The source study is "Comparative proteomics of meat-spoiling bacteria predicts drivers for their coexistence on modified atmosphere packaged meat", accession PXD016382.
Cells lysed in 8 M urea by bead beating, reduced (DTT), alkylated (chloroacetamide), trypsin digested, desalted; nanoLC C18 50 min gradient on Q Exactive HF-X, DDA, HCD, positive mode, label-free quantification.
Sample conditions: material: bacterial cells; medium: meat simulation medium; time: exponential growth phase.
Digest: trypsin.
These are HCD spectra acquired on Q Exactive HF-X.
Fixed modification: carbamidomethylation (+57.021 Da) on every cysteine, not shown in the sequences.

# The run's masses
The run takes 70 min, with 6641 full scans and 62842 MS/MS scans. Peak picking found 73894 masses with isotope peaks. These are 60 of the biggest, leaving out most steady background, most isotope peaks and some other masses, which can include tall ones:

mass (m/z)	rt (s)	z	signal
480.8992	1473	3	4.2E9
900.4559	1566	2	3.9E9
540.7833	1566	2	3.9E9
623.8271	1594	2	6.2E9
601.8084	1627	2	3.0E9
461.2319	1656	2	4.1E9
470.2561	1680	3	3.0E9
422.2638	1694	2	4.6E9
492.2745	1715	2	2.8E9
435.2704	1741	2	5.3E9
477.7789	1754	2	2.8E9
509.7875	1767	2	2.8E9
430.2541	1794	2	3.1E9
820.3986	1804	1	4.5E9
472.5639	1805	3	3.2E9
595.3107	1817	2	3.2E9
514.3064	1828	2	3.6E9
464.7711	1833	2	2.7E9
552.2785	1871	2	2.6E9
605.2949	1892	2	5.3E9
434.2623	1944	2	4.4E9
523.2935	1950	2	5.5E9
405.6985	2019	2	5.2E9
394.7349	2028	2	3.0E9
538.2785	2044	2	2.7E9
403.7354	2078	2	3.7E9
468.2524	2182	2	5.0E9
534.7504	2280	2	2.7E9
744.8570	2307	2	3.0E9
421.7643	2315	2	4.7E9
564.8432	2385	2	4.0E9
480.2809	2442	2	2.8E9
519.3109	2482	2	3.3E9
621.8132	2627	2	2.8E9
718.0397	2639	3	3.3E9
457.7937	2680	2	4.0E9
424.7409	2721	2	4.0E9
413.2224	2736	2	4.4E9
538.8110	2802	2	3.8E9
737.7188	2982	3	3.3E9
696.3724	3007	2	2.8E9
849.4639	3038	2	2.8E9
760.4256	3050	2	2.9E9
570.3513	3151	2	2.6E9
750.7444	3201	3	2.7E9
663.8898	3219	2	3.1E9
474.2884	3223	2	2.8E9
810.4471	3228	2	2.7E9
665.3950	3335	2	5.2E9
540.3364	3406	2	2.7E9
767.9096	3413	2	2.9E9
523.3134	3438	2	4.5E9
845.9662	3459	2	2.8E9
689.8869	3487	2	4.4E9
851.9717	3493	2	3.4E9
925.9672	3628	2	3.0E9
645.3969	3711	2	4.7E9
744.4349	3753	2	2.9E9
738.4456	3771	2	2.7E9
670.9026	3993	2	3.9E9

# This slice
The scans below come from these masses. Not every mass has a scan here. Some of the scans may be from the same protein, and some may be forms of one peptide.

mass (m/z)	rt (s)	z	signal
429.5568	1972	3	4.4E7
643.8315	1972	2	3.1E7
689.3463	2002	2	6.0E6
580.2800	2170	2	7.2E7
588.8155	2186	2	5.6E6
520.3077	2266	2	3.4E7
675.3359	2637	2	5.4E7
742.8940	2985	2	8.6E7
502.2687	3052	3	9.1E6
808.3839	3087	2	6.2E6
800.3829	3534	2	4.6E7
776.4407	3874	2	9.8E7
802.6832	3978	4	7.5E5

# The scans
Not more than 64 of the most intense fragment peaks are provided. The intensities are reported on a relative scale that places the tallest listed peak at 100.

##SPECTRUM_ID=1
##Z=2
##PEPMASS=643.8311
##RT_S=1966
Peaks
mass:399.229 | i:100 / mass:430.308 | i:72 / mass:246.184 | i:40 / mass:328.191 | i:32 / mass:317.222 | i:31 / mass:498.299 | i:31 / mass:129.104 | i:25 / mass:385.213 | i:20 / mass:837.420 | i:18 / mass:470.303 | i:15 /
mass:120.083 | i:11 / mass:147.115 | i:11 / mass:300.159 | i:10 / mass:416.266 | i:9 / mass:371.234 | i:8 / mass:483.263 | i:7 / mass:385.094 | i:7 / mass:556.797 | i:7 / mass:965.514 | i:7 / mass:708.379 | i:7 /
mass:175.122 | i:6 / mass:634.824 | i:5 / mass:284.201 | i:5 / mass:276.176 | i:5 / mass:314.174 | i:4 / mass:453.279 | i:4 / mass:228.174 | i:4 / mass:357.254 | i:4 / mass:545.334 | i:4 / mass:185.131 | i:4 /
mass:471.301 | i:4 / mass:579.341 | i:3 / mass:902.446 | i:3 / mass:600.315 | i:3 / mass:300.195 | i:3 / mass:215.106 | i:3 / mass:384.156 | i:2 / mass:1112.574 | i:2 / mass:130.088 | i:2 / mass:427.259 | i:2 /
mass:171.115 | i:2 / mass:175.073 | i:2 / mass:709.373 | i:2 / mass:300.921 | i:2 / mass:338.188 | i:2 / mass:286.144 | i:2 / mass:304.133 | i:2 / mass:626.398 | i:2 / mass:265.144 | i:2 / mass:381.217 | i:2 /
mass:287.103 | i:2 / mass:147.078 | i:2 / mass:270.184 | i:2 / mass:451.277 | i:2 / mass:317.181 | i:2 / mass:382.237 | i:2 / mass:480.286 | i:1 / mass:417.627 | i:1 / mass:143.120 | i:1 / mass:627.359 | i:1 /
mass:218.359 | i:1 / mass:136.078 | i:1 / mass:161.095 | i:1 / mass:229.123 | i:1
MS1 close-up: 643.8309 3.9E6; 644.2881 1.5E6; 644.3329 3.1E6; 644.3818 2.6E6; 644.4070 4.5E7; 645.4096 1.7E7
ID: SSFKEEQIYR
Confidence in the match: probable
From: Glucose-6-phosphate 1-dehydrogenase (zwf, A0AAW9JP76)
Annotated peaks: Imm-F = 120.083, Imm-Y = 136.078, a2 = 147.078, b2 = 175.073, y1 = 175.122, b3-H2O = 304.133, y2 = 338.188, y3 = 451.277, y7++ = 483.263, y8++ = 556.797, y4 = 579.341, y9++ = 600.315, precursor-H2O++ = 634.824, y5 = 708.379, y6 = 837.420, y7 = 965.514, y8 = 1112.574

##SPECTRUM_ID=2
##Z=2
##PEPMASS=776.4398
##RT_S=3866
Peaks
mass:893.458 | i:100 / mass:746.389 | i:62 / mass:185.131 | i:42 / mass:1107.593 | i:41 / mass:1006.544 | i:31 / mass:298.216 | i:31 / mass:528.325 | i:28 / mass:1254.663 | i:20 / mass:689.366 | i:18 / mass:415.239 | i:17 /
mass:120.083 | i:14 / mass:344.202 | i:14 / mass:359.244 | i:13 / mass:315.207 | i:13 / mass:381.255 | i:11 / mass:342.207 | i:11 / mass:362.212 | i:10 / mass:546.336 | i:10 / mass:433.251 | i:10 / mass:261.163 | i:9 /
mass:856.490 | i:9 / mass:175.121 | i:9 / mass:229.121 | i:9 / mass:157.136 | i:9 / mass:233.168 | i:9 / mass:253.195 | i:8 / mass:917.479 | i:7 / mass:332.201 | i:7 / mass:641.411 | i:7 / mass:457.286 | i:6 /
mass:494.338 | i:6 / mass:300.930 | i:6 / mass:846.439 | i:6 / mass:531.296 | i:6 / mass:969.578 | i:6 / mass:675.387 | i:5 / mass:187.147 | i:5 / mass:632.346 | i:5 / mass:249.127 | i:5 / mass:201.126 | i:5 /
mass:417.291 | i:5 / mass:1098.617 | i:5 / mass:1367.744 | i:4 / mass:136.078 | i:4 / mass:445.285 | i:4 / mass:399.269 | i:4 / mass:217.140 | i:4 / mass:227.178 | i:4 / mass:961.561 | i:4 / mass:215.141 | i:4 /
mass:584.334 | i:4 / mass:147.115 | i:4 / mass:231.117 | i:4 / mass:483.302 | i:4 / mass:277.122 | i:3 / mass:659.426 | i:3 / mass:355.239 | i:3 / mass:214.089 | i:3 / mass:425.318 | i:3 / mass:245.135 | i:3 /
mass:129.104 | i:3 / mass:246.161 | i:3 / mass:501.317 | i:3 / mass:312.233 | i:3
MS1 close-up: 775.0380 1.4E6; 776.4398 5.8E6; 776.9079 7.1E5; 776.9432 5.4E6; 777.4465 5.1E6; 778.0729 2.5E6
ID: IALFTIFGGTGDLAR
Confidence in the match: confident
From: Glucose-6-phosphate 1-dehydrogenase (zwf, A0AAW9JP76)
Annotated peaks: Imm-F = 120.083, a2 = 157.136, y1 = 175.121, b2 = 185.131, int. TI-CO = 187.147, int. TI = 215.141, int. FT-H2O = 231.117, int. LF-CO = 233.168, y2 = 246.161, int. FT = 249.127, int. LF = 261.163, b3 = 298.216, int. ALF = 332.201, int. LFT-H2O = 344.202, y3 = 359.244, int. LFT = 362.212, a4 = 417.291, int. ALFT = 433.251, b4 = 445.285, b5-H2O = 528.325, y5 = 531.296, b5 = 546.336, y6 = 632.346, b6-H2O = 641.411, b6 = 659.426, y7 = 689.366, y8 = 746.389, y9 = 893.458, y10 = 1006.544, y11 = 1107.593, y12 = 1254.663, y13 = 1367.744
Probable second peptide in the scan: DLLLEIGLEEIPAK [z=2] - y1 = 147.115, b2 = 229.121, y3 = 315.207, b3 = 342.207, b5 = 584.334, y8 = 856.490, y9 = 969.578, y10 = 1098.617

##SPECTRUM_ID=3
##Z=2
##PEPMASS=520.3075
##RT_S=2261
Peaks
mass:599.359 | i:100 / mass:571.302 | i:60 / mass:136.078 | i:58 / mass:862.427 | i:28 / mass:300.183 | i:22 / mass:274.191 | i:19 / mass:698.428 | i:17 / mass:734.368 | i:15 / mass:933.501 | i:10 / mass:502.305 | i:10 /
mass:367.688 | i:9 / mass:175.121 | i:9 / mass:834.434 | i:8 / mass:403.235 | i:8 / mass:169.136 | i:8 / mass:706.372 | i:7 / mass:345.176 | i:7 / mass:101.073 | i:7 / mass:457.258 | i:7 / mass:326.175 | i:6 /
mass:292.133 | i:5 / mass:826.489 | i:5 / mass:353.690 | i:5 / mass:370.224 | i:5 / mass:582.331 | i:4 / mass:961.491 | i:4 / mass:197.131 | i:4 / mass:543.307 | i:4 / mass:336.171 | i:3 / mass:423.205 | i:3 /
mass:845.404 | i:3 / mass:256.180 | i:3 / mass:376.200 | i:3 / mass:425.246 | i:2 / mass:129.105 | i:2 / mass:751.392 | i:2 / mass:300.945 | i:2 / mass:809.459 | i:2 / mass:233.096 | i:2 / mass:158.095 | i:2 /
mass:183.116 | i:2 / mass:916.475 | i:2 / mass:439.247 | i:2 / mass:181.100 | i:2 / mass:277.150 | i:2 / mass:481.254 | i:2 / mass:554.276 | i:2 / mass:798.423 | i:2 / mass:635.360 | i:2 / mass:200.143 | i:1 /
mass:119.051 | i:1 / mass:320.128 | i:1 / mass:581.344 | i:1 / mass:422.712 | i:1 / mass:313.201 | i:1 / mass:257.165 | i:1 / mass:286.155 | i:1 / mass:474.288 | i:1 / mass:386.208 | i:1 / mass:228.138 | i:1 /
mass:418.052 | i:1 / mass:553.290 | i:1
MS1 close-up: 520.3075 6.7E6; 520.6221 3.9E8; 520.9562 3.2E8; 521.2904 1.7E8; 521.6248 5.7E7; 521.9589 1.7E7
ID: KLYPSLYR
Confidence in the match: probable
From: Glucose-6-phosphate 1-dehydrogenase (zwf, A0AAW9JP76)
Annotated peaks: Imm-Y = 136.078, y1-NH3 = 158.095, y1 = 175.121, b4 = 502.305, y5 = 635.360, y6 = 798.423

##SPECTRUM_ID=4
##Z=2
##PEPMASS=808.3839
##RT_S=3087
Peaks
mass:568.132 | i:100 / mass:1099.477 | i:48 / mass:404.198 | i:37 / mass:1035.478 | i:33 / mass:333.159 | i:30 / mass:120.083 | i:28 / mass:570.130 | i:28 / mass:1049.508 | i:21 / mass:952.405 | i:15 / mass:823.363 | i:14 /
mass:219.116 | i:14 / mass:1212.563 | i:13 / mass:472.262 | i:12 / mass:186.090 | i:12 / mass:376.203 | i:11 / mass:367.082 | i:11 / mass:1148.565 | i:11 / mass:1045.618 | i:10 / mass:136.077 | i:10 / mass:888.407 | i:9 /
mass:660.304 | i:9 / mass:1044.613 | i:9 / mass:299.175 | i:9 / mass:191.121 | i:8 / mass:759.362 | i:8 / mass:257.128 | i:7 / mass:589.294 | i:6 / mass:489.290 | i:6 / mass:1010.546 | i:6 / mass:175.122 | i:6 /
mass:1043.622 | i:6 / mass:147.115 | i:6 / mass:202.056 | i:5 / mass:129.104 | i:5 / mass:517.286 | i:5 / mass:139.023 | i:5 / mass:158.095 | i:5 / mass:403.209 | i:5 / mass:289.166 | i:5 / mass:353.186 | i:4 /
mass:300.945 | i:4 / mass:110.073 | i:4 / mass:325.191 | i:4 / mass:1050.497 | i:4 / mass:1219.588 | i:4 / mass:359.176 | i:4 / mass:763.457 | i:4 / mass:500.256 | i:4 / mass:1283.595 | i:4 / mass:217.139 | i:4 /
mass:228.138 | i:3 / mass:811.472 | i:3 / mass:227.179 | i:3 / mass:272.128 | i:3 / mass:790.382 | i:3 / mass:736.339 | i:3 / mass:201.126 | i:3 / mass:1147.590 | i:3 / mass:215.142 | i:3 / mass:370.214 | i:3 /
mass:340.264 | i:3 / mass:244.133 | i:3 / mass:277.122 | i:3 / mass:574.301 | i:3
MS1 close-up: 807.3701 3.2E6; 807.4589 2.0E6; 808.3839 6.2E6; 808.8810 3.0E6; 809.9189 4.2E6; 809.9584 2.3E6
ID: FANAIFESM[Oxidation]WNNR
Confidence in the match: confident
From: Glucose-6-phosphate 1-dehydrogenase (zwf, A0AAW9JP76)
Annotated peaks: Imm-F = 120.083, y1-NH3 = 158.095, y1 = 175.122, a2 = 191.121, b2 = 219.116, int. ANA = 257.128, y2 = 289.166, int. NAI = 299.175, b3 = 333.159, int. ANAI = 370.214, a4 = 376.203, y3 = 403.209, b4 = 404.198, a5 = 489.290, b5-NH3 = 500.256, b5 = 517.286, y4 = 589.294, y6-CH4SO = 759.362, y6 = 823.363, y7-CH4SO = 888.407, y7 = 952.405, y8-CH4SO = 1035.478, y8 = 1099.477, y9-CH4SO = 1148.565, y9 = 1212.563, y10 = 1283.595

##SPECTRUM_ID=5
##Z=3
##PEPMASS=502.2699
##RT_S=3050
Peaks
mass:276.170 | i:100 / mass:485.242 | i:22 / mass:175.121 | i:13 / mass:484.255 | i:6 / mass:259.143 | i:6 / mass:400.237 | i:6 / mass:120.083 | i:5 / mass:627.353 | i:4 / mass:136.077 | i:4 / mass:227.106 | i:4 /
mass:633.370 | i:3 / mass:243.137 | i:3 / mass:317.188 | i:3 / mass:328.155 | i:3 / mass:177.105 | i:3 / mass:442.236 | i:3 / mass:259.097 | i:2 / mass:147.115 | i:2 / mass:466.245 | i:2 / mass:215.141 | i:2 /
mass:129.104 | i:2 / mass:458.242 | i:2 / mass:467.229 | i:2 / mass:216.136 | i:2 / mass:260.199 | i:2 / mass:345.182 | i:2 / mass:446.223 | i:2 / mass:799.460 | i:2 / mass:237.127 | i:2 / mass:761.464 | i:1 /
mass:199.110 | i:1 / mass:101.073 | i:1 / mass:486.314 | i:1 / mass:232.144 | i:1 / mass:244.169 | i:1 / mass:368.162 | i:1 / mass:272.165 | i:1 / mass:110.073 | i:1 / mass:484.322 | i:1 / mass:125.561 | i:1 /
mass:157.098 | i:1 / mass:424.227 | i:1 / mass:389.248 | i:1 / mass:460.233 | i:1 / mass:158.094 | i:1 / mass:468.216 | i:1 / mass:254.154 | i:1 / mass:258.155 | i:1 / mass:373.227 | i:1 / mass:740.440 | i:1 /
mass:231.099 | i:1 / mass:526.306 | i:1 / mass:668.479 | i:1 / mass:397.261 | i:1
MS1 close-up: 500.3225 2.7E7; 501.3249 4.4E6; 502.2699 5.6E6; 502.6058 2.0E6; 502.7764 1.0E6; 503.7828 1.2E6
ID: SPQFFGTITEHLK
Confidence in the match: probable
From: Glucose-6-phosphate 1-dehydrogenase (zwf, A0AAW9JP76)
Annotated peaks: Imm-Q = 101.073, Imm-H = 110.073, Imm-F = 120.083, y1-H2O = 129.104, y1 = 147.115, a2 = 157.098, y2 = 260.199, y3 = 397.261, y4 = 526.306, y5 = 627.353, y6 = 740.440

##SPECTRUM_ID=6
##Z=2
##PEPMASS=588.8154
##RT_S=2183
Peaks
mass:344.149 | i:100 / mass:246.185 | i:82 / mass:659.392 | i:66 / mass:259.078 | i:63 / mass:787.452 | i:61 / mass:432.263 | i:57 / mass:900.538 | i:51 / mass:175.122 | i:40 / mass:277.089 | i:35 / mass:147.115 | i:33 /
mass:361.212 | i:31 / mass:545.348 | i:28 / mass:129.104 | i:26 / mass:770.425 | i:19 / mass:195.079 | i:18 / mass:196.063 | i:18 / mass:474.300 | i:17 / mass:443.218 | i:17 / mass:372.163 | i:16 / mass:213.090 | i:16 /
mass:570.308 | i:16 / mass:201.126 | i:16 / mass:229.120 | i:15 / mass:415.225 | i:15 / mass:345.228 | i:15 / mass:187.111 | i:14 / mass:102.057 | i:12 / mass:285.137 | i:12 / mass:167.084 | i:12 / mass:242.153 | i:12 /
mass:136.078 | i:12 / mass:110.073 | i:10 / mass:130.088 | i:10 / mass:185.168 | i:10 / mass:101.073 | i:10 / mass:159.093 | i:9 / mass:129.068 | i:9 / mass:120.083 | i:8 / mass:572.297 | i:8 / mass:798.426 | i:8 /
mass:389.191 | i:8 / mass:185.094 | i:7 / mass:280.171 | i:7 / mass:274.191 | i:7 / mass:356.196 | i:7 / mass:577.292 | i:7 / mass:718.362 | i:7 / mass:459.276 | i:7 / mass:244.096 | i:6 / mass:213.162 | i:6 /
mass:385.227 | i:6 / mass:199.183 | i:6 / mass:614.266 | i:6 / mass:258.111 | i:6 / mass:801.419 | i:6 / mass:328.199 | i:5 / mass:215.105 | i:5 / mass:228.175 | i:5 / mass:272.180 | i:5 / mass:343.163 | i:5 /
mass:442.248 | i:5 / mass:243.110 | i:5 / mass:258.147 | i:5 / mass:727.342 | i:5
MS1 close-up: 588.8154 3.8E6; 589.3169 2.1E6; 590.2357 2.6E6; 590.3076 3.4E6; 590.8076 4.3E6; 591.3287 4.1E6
ID: EM[Oxidation]IQNISAVR
Confidence in the match: confident
From: Glucose-6-phosphate 1-dehydrogenase (zwf, A0AAW9JP76)
Annotated peaks: Imm-Q = 101.073, a1 = 102.057, y1 = 175.122, int. IS = 201.126, b2-CH4SO = 213.090, int. IQ = 242.153, int. QN = 243.110, int. SAV = 258.147, b2-H2O = 259.078, y2 = 274.191, b2 = 277.089, y3-NH3 = 328.199, y3 = 345.228, int. IQN = 356.196, b3-H2O = 372.163, y7-H2O++ = 385.227, int. M[Oxidation]IQ = 389.191, y4 = 432.263, y5 = 545.348, b5-H2O = 614.266, y6 = 659.392, y7-NH3 = 770.425, y7 = 787.452, y8 = 900.538

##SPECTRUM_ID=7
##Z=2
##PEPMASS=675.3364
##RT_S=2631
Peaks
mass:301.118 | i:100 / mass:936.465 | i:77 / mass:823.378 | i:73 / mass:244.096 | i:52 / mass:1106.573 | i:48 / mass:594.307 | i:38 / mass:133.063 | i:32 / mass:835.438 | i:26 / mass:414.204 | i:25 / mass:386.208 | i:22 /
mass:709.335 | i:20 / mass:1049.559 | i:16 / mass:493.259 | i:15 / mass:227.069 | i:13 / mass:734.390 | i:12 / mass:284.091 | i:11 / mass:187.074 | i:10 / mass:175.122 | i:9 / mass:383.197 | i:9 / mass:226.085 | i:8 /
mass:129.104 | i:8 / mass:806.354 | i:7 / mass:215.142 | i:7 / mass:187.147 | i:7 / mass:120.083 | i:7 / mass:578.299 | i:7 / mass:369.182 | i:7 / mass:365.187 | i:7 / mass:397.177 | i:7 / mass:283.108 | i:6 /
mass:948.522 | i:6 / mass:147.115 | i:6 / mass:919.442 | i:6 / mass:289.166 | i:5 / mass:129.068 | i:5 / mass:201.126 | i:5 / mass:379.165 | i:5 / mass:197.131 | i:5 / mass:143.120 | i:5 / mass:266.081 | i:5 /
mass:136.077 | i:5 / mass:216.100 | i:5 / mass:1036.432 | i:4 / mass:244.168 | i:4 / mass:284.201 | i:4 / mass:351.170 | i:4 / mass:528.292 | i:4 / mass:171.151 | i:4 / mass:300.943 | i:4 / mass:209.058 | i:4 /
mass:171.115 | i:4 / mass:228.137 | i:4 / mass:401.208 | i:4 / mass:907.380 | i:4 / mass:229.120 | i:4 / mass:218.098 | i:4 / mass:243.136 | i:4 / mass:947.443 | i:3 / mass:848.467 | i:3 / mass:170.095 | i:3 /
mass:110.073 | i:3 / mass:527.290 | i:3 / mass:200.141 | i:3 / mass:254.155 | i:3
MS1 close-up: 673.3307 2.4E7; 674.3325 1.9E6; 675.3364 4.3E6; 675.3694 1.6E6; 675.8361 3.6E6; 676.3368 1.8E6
ID: DQGLINDTGFNR
Confidence in the match: confident
From: Glucose-6-phosphate 1-dehydrogenase (zwf, A0AAW9JP76)
Annotated peaks: Imm-F = 120.083, int. GL-CO = 143.120, int. GL = 171.115, y1 = 175.122, int. IN-CO = 200.141, a2 = 216.100, b2-H2O = 226.085, b2-NH3 = 227.069, int. IN = 228.137, b2 = 244.096, b3-H2O = 283.108, b3-NH3 = 284.091, int. GLI = 284.201, y2 = 289.166, b3 = 301.118, a4 = 386.208, b4-NH3 = 397.177, b4 = 414.204, y4 = 493.259, b5 = 527.290, y5 = 594.307, y6 = 709.335, y7-NH3 = 806.354, y7 = 823.378, y8-NH3 = 919.442, y8 = 936.465, y9 = 1049.559, y10 = 1106.573

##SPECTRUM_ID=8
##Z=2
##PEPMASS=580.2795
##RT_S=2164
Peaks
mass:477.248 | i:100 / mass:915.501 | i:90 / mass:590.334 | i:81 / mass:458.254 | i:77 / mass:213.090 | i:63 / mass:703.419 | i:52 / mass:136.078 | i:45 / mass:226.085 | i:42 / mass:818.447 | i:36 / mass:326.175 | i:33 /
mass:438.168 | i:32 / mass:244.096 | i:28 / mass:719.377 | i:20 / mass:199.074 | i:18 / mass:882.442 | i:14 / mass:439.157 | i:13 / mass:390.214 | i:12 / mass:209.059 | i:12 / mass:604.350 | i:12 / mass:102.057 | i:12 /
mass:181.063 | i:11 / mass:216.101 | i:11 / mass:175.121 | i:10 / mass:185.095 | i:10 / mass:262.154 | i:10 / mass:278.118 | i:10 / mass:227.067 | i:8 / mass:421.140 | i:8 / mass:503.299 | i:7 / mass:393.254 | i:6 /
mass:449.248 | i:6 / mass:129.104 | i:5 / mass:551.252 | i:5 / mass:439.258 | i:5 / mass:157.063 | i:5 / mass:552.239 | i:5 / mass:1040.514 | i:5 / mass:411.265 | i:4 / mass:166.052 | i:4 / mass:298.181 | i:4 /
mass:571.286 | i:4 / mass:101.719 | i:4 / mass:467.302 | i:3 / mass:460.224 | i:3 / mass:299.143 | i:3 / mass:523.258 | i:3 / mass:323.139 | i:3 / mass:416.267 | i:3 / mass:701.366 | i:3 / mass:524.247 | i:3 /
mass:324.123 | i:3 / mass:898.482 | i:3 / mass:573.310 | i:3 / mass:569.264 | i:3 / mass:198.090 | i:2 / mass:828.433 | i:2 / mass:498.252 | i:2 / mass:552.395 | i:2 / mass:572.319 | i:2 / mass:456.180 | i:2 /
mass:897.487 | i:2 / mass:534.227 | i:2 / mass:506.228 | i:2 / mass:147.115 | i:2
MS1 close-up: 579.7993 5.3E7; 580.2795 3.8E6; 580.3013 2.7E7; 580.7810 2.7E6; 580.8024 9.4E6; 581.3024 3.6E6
ID: GGYYDTSGALR
Confidence in the match: probable
From: Glucose-6-phosphate 1-dehydrogenase (zwf, A0AAW9JP76)
Annotated peaks: Imm-Y = 136.078, y1 = 175.121, b3 = 278.118, y4 = 416.267, y5 = 503.299, y9++ = 523.258, y6 = 604.350, y7-H2O = 701.366, y7 = 719.377, y8 = 882.442
Probable second peptide in the scan: ENPDILSQSR [z=2] - b2 = 244.096, y2 = 262.154, y3 = 390.214, b4 = 456.180, y4 = 477.248, b5 = 569.264, y5 = 590.334, y6 = 703.419, y7 = 818.447, y8 = 915.501

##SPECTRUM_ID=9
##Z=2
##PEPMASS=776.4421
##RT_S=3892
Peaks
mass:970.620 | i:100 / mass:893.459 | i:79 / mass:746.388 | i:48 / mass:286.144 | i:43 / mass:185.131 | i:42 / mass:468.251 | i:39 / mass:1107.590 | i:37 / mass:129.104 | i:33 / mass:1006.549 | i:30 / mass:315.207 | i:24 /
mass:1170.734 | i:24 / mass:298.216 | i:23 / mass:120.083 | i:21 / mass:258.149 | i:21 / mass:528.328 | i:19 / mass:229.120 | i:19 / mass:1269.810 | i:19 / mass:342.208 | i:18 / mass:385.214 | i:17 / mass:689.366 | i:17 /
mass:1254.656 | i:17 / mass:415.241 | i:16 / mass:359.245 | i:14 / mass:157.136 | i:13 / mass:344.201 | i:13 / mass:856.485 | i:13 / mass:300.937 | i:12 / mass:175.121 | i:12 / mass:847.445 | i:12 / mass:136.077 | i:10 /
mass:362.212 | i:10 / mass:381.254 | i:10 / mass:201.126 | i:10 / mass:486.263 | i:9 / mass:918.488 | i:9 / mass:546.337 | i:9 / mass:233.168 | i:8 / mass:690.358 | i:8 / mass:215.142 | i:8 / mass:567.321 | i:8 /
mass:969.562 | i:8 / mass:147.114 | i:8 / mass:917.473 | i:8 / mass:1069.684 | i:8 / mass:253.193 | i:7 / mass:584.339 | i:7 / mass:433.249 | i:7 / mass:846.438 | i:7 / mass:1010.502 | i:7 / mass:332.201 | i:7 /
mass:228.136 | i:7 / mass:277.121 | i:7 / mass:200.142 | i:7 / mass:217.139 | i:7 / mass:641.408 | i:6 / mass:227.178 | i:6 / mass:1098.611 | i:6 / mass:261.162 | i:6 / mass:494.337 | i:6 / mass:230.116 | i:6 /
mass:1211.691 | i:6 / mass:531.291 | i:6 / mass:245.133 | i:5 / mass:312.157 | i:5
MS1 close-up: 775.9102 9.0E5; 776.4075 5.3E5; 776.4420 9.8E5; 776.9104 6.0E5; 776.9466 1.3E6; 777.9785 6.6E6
Same precursor as scan 2 and at about the same time. The peaks in common include that scan's y3, y5, y7, y8, y9, y10, y11 and y12.
ID: IALFTIFGGTGDLAR
Confidence in the match: confident
From: Glucose-6-phosphate 1-dehydrogenase (zwf, A0AAW9JP76)
Annotated peaks: Imm-F = 120.083, a2 = 157.136, y1 = 175.121, b2 = 185.131, int. GDL = 286.144, b3 = 298.216, int. ALF = 332.201, int. LFT-H2O = 344.201, y3 = 359.245, int. LFT = 362.212, int. ALFT = 433.249, b5-H2O = 528.328, y5 = 531.291, b5 = 546.337, b6-H2O = 641.408, y7 = 689.366, y8 = 746.388, y9 = 893.459, y10 = 1006.549, y11 = 1107.590, y12 = 1254.656
Probable second peptide in the scan: DLLLEIGLEEIPAK [z=2] - y1 = 147.114, b2 = 229.120, y3 = 315.207, b3 = 342.208, b5 = 584.339, y8 = 856.485, y10 = 1098.611

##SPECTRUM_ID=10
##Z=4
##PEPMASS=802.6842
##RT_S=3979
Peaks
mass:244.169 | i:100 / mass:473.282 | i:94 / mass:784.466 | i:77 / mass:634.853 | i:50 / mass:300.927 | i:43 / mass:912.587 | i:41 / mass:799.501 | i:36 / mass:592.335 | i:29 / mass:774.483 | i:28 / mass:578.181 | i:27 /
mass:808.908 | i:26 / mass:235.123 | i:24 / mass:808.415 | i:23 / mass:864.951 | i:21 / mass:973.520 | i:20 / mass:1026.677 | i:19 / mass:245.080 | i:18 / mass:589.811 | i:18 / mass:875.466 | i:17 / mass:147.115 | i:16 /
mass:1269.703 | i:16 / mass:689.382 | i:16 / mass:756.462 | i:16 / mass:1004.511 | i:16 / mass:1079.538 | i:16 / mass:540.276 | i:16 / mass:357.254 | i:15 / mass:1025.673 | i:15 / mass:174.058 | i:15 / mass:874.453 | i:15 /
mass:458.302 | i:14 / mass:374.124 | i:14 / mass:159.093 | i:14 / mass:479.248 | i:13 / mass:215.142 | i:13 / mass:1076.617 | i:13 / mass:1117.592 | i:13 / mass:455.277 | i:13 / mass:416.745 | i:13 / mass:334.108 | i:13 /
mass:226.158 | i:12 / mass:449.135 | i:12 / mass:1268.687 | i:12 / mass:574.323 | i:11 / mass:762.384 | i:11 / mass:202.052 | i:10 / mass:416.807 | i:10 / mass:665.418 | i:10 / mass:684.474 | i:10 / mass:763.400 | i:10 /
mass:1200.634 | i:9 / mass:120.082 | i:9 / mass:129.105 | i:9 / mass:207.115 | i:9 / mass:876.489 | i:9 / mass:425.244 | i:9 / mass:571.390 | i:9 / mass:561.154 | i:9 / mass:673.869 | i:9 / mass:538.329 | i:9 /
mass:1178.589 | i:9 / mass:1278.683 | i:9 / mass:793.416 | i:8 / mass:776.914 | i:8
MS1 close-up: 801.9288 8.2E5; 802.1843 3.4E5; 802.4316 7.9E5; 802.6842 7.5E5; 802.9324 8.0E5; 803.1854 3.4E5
ID: DMVQNHILQVVSLLAM[Oxidation]EPPTELKDEAIR via the M+2 peak
Confidence in the match: possible
From: Glucose-6-phosphate 1-dehydrogenase (zwf, A0AAW9JP76), if the peptide is right
Annotated peaks: b9++ = 540.276, b10++ = 589.811, y11++ = 634.853, y14++ = 808.415, y15++ = 864.951, y8 = 973.520, b9 = 1079.538, b10 = 1178.589, y11 = 1268.687

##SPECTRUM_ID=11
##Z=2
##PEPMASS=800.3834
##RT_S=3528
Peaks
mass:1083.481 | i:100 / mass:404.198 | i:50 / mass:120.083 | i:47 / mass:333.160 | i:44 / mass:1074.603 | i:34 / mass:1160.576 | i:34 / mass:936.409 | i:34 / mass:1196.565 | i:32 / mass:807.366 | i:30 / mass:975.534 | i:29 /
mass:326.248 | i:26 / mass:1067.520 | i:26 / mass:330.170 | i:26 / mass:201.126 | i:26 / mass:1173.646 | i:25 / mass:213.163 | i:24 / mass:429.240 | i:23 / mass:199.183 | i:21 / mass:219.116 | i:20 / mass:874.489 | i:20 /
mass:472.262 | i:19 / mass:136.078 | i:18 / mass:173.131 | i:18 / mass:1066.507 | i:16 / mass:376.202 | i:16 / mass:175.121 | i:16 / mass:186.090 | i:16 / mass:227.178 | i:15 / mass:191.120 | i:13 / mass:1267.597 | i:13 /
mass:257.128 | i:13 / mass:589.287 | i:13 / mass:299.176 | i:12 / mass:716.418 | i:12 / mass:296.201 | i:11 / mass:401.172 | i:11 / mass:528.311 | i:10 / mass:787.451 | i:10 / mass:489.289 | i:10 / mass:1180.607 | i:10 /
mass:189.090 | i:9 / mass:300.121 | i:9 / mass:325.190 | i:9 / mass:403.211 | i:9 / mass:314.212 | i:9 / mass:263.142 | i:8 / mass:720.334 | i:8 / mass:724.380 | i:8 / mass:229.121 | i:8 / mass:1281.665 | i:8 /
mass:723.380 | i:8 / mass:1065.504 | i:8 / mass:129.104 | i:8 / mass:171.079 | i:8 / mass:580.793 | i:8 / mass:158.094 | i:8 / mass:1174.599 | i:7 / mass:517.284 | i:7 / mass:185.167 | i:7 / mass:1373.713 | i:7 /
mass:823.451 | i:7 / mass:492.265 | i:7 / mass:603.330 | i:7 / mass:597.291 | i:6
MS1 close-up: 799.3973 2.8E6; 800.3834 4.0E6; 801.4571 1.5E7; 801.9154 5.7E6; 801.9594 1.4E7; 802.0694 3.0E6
Against scan 4, the neutral mass is about 16.00 Da lighter. Shared peaks include that scan's b2, b3, b4, b5, y1, y3 and y4. Shifted by that mass: that scan's y6 to 807.366, y7 to 936.409, y8 to 1083.481, y9 to 1196.565, y10 to 1267.597.
ID: FANAIFESMWNNR
Confidence in the match: confident
From: Glucose-6-phosphate 1-dehydrogenase (zwf, A0AAW9JP76)
Annotated peaks: Imm-F = 120.083, y1-NH3 = 158.094, y1 = 175.121, a2 = 191.120, b2 = 219.116, int. ANA = 257.128, int. NAI = 299.176, b3 = 333.160, a4 = 376.202, y3 = 403.211, b4 = 404.198, a5 = 489.289, b5 = 517.284, y4 = 589.287, y5 = 720.334, y6 = 807.366, y7 = 936.409, y8 = 1083.481, y9 = 1196.565, y10 = 1267.597

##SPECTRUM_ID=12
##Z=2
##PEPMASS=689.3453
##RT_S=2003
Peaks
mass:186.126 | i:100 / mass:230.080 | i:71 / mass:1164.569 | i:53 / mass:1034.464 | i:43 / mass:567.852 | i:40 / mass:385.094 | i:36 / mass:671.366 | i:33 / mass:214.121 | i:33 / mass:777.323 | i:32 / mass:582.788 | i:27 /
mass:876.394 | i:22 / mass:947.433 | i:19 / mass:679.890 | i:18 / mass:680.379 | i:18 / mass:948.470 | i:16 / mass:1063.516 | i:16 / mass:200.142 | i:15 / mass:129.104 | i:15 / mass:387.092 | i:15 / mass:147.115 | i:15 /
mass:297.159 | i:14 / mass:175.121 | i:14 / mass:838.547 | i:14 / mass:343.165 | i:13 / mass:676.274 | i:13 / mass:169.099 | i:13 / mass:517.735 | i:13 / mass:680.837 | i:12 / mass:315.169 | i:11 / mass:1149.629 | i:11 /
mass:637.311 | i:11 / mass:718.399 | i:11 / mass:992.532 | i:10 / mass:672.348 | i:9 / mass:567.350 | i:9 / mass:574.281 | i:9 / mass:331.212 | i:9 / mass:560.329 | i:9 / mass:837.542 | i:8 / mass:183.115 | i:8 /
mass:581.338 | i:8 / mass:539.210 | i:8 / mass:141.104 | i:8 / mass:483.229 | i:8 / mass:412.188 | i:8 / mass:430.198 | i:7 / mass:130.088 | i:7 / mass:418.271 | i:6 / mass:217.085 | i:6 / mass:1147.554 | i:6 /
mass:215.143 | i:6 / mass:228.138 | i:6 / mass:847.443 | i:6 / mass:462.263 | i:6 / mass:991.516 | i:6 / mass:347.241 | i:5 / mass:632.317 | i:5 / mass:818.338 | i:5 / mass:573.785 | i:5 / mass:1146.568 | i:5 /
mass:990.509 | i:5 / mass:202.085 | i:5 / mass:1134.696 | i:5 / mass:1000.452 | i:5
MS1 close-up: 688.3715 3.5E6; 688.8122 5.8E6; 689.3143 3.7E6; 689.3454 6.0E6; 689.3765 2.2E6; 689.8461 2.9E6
ID: NVTDTEHYASLK
Confidence in the match: confident
From: Glucose-6-phosphate 1-dehydrogenase (zwf, A0AAW9JP76)
Annotated peaks: y1-H2O = 129.104, y1-NH3 = 130.088, y1 = 147.115, a2 = 186.126, b2 = 214.121, b3-H2O = 297.159, b3 = 315.169, b4-H2O = 412.188, y4 = 418.271, b4 = 430.198, y10-H2O++ = 573.785, y5 = 581.338, y10++ = 582.788, y11++ = 632.317, precursor-NH3++ = 680.837, y6 = 718.399, y7 = 847.443, y9 = 1063.516, y10-H2O = 1146.568, y10 = 1164.569

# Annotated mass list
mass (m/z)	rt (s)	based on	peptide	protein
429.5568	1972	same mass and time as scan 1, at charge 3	SSFKEEQIYR	zwf
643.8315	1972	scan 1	SSFKEEQIYR	zwf
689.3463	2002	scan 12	NVTDTEHYASLK	zwf
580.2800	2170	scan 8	GGYYDTSGALR	zwf
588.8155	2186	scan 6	EM[Oxidation]IQNISAVR	zwf
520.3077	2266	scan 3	KLYPSLYR	zwf
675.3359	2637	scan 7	DQGLINDTGFNR	zwf
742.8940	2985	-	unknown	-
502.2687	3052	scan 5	SPQFFGTITEHLK	zwf
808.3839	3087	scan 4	FANAIFESM[Oxidation]WNNR	zwf
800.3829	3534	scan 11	FANAIFESMWNNR	zwf
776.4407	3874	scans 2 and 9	IALFTIFGGTGDLAR	zwf
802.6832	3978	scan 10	DMVQNHILQVVSLLAM[Oxidation]EPPTELKDEAIR via the M+2 peak (uncertain)	zwf, if the peptide is right

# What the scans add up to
- Scans 1, 2, 3, 4, 5, 6, 7, 8, 9, 11 and 12: 9 peptides of Glucose-6-phosphate 1-dehydrogenase (zwf, A0AAW9JP76). These scans cover residues 6-20, 22-29, 86-97, 120-144, 167-176, 184-206 and 225-235 of its 493 residues. Scan 10 may belong here too.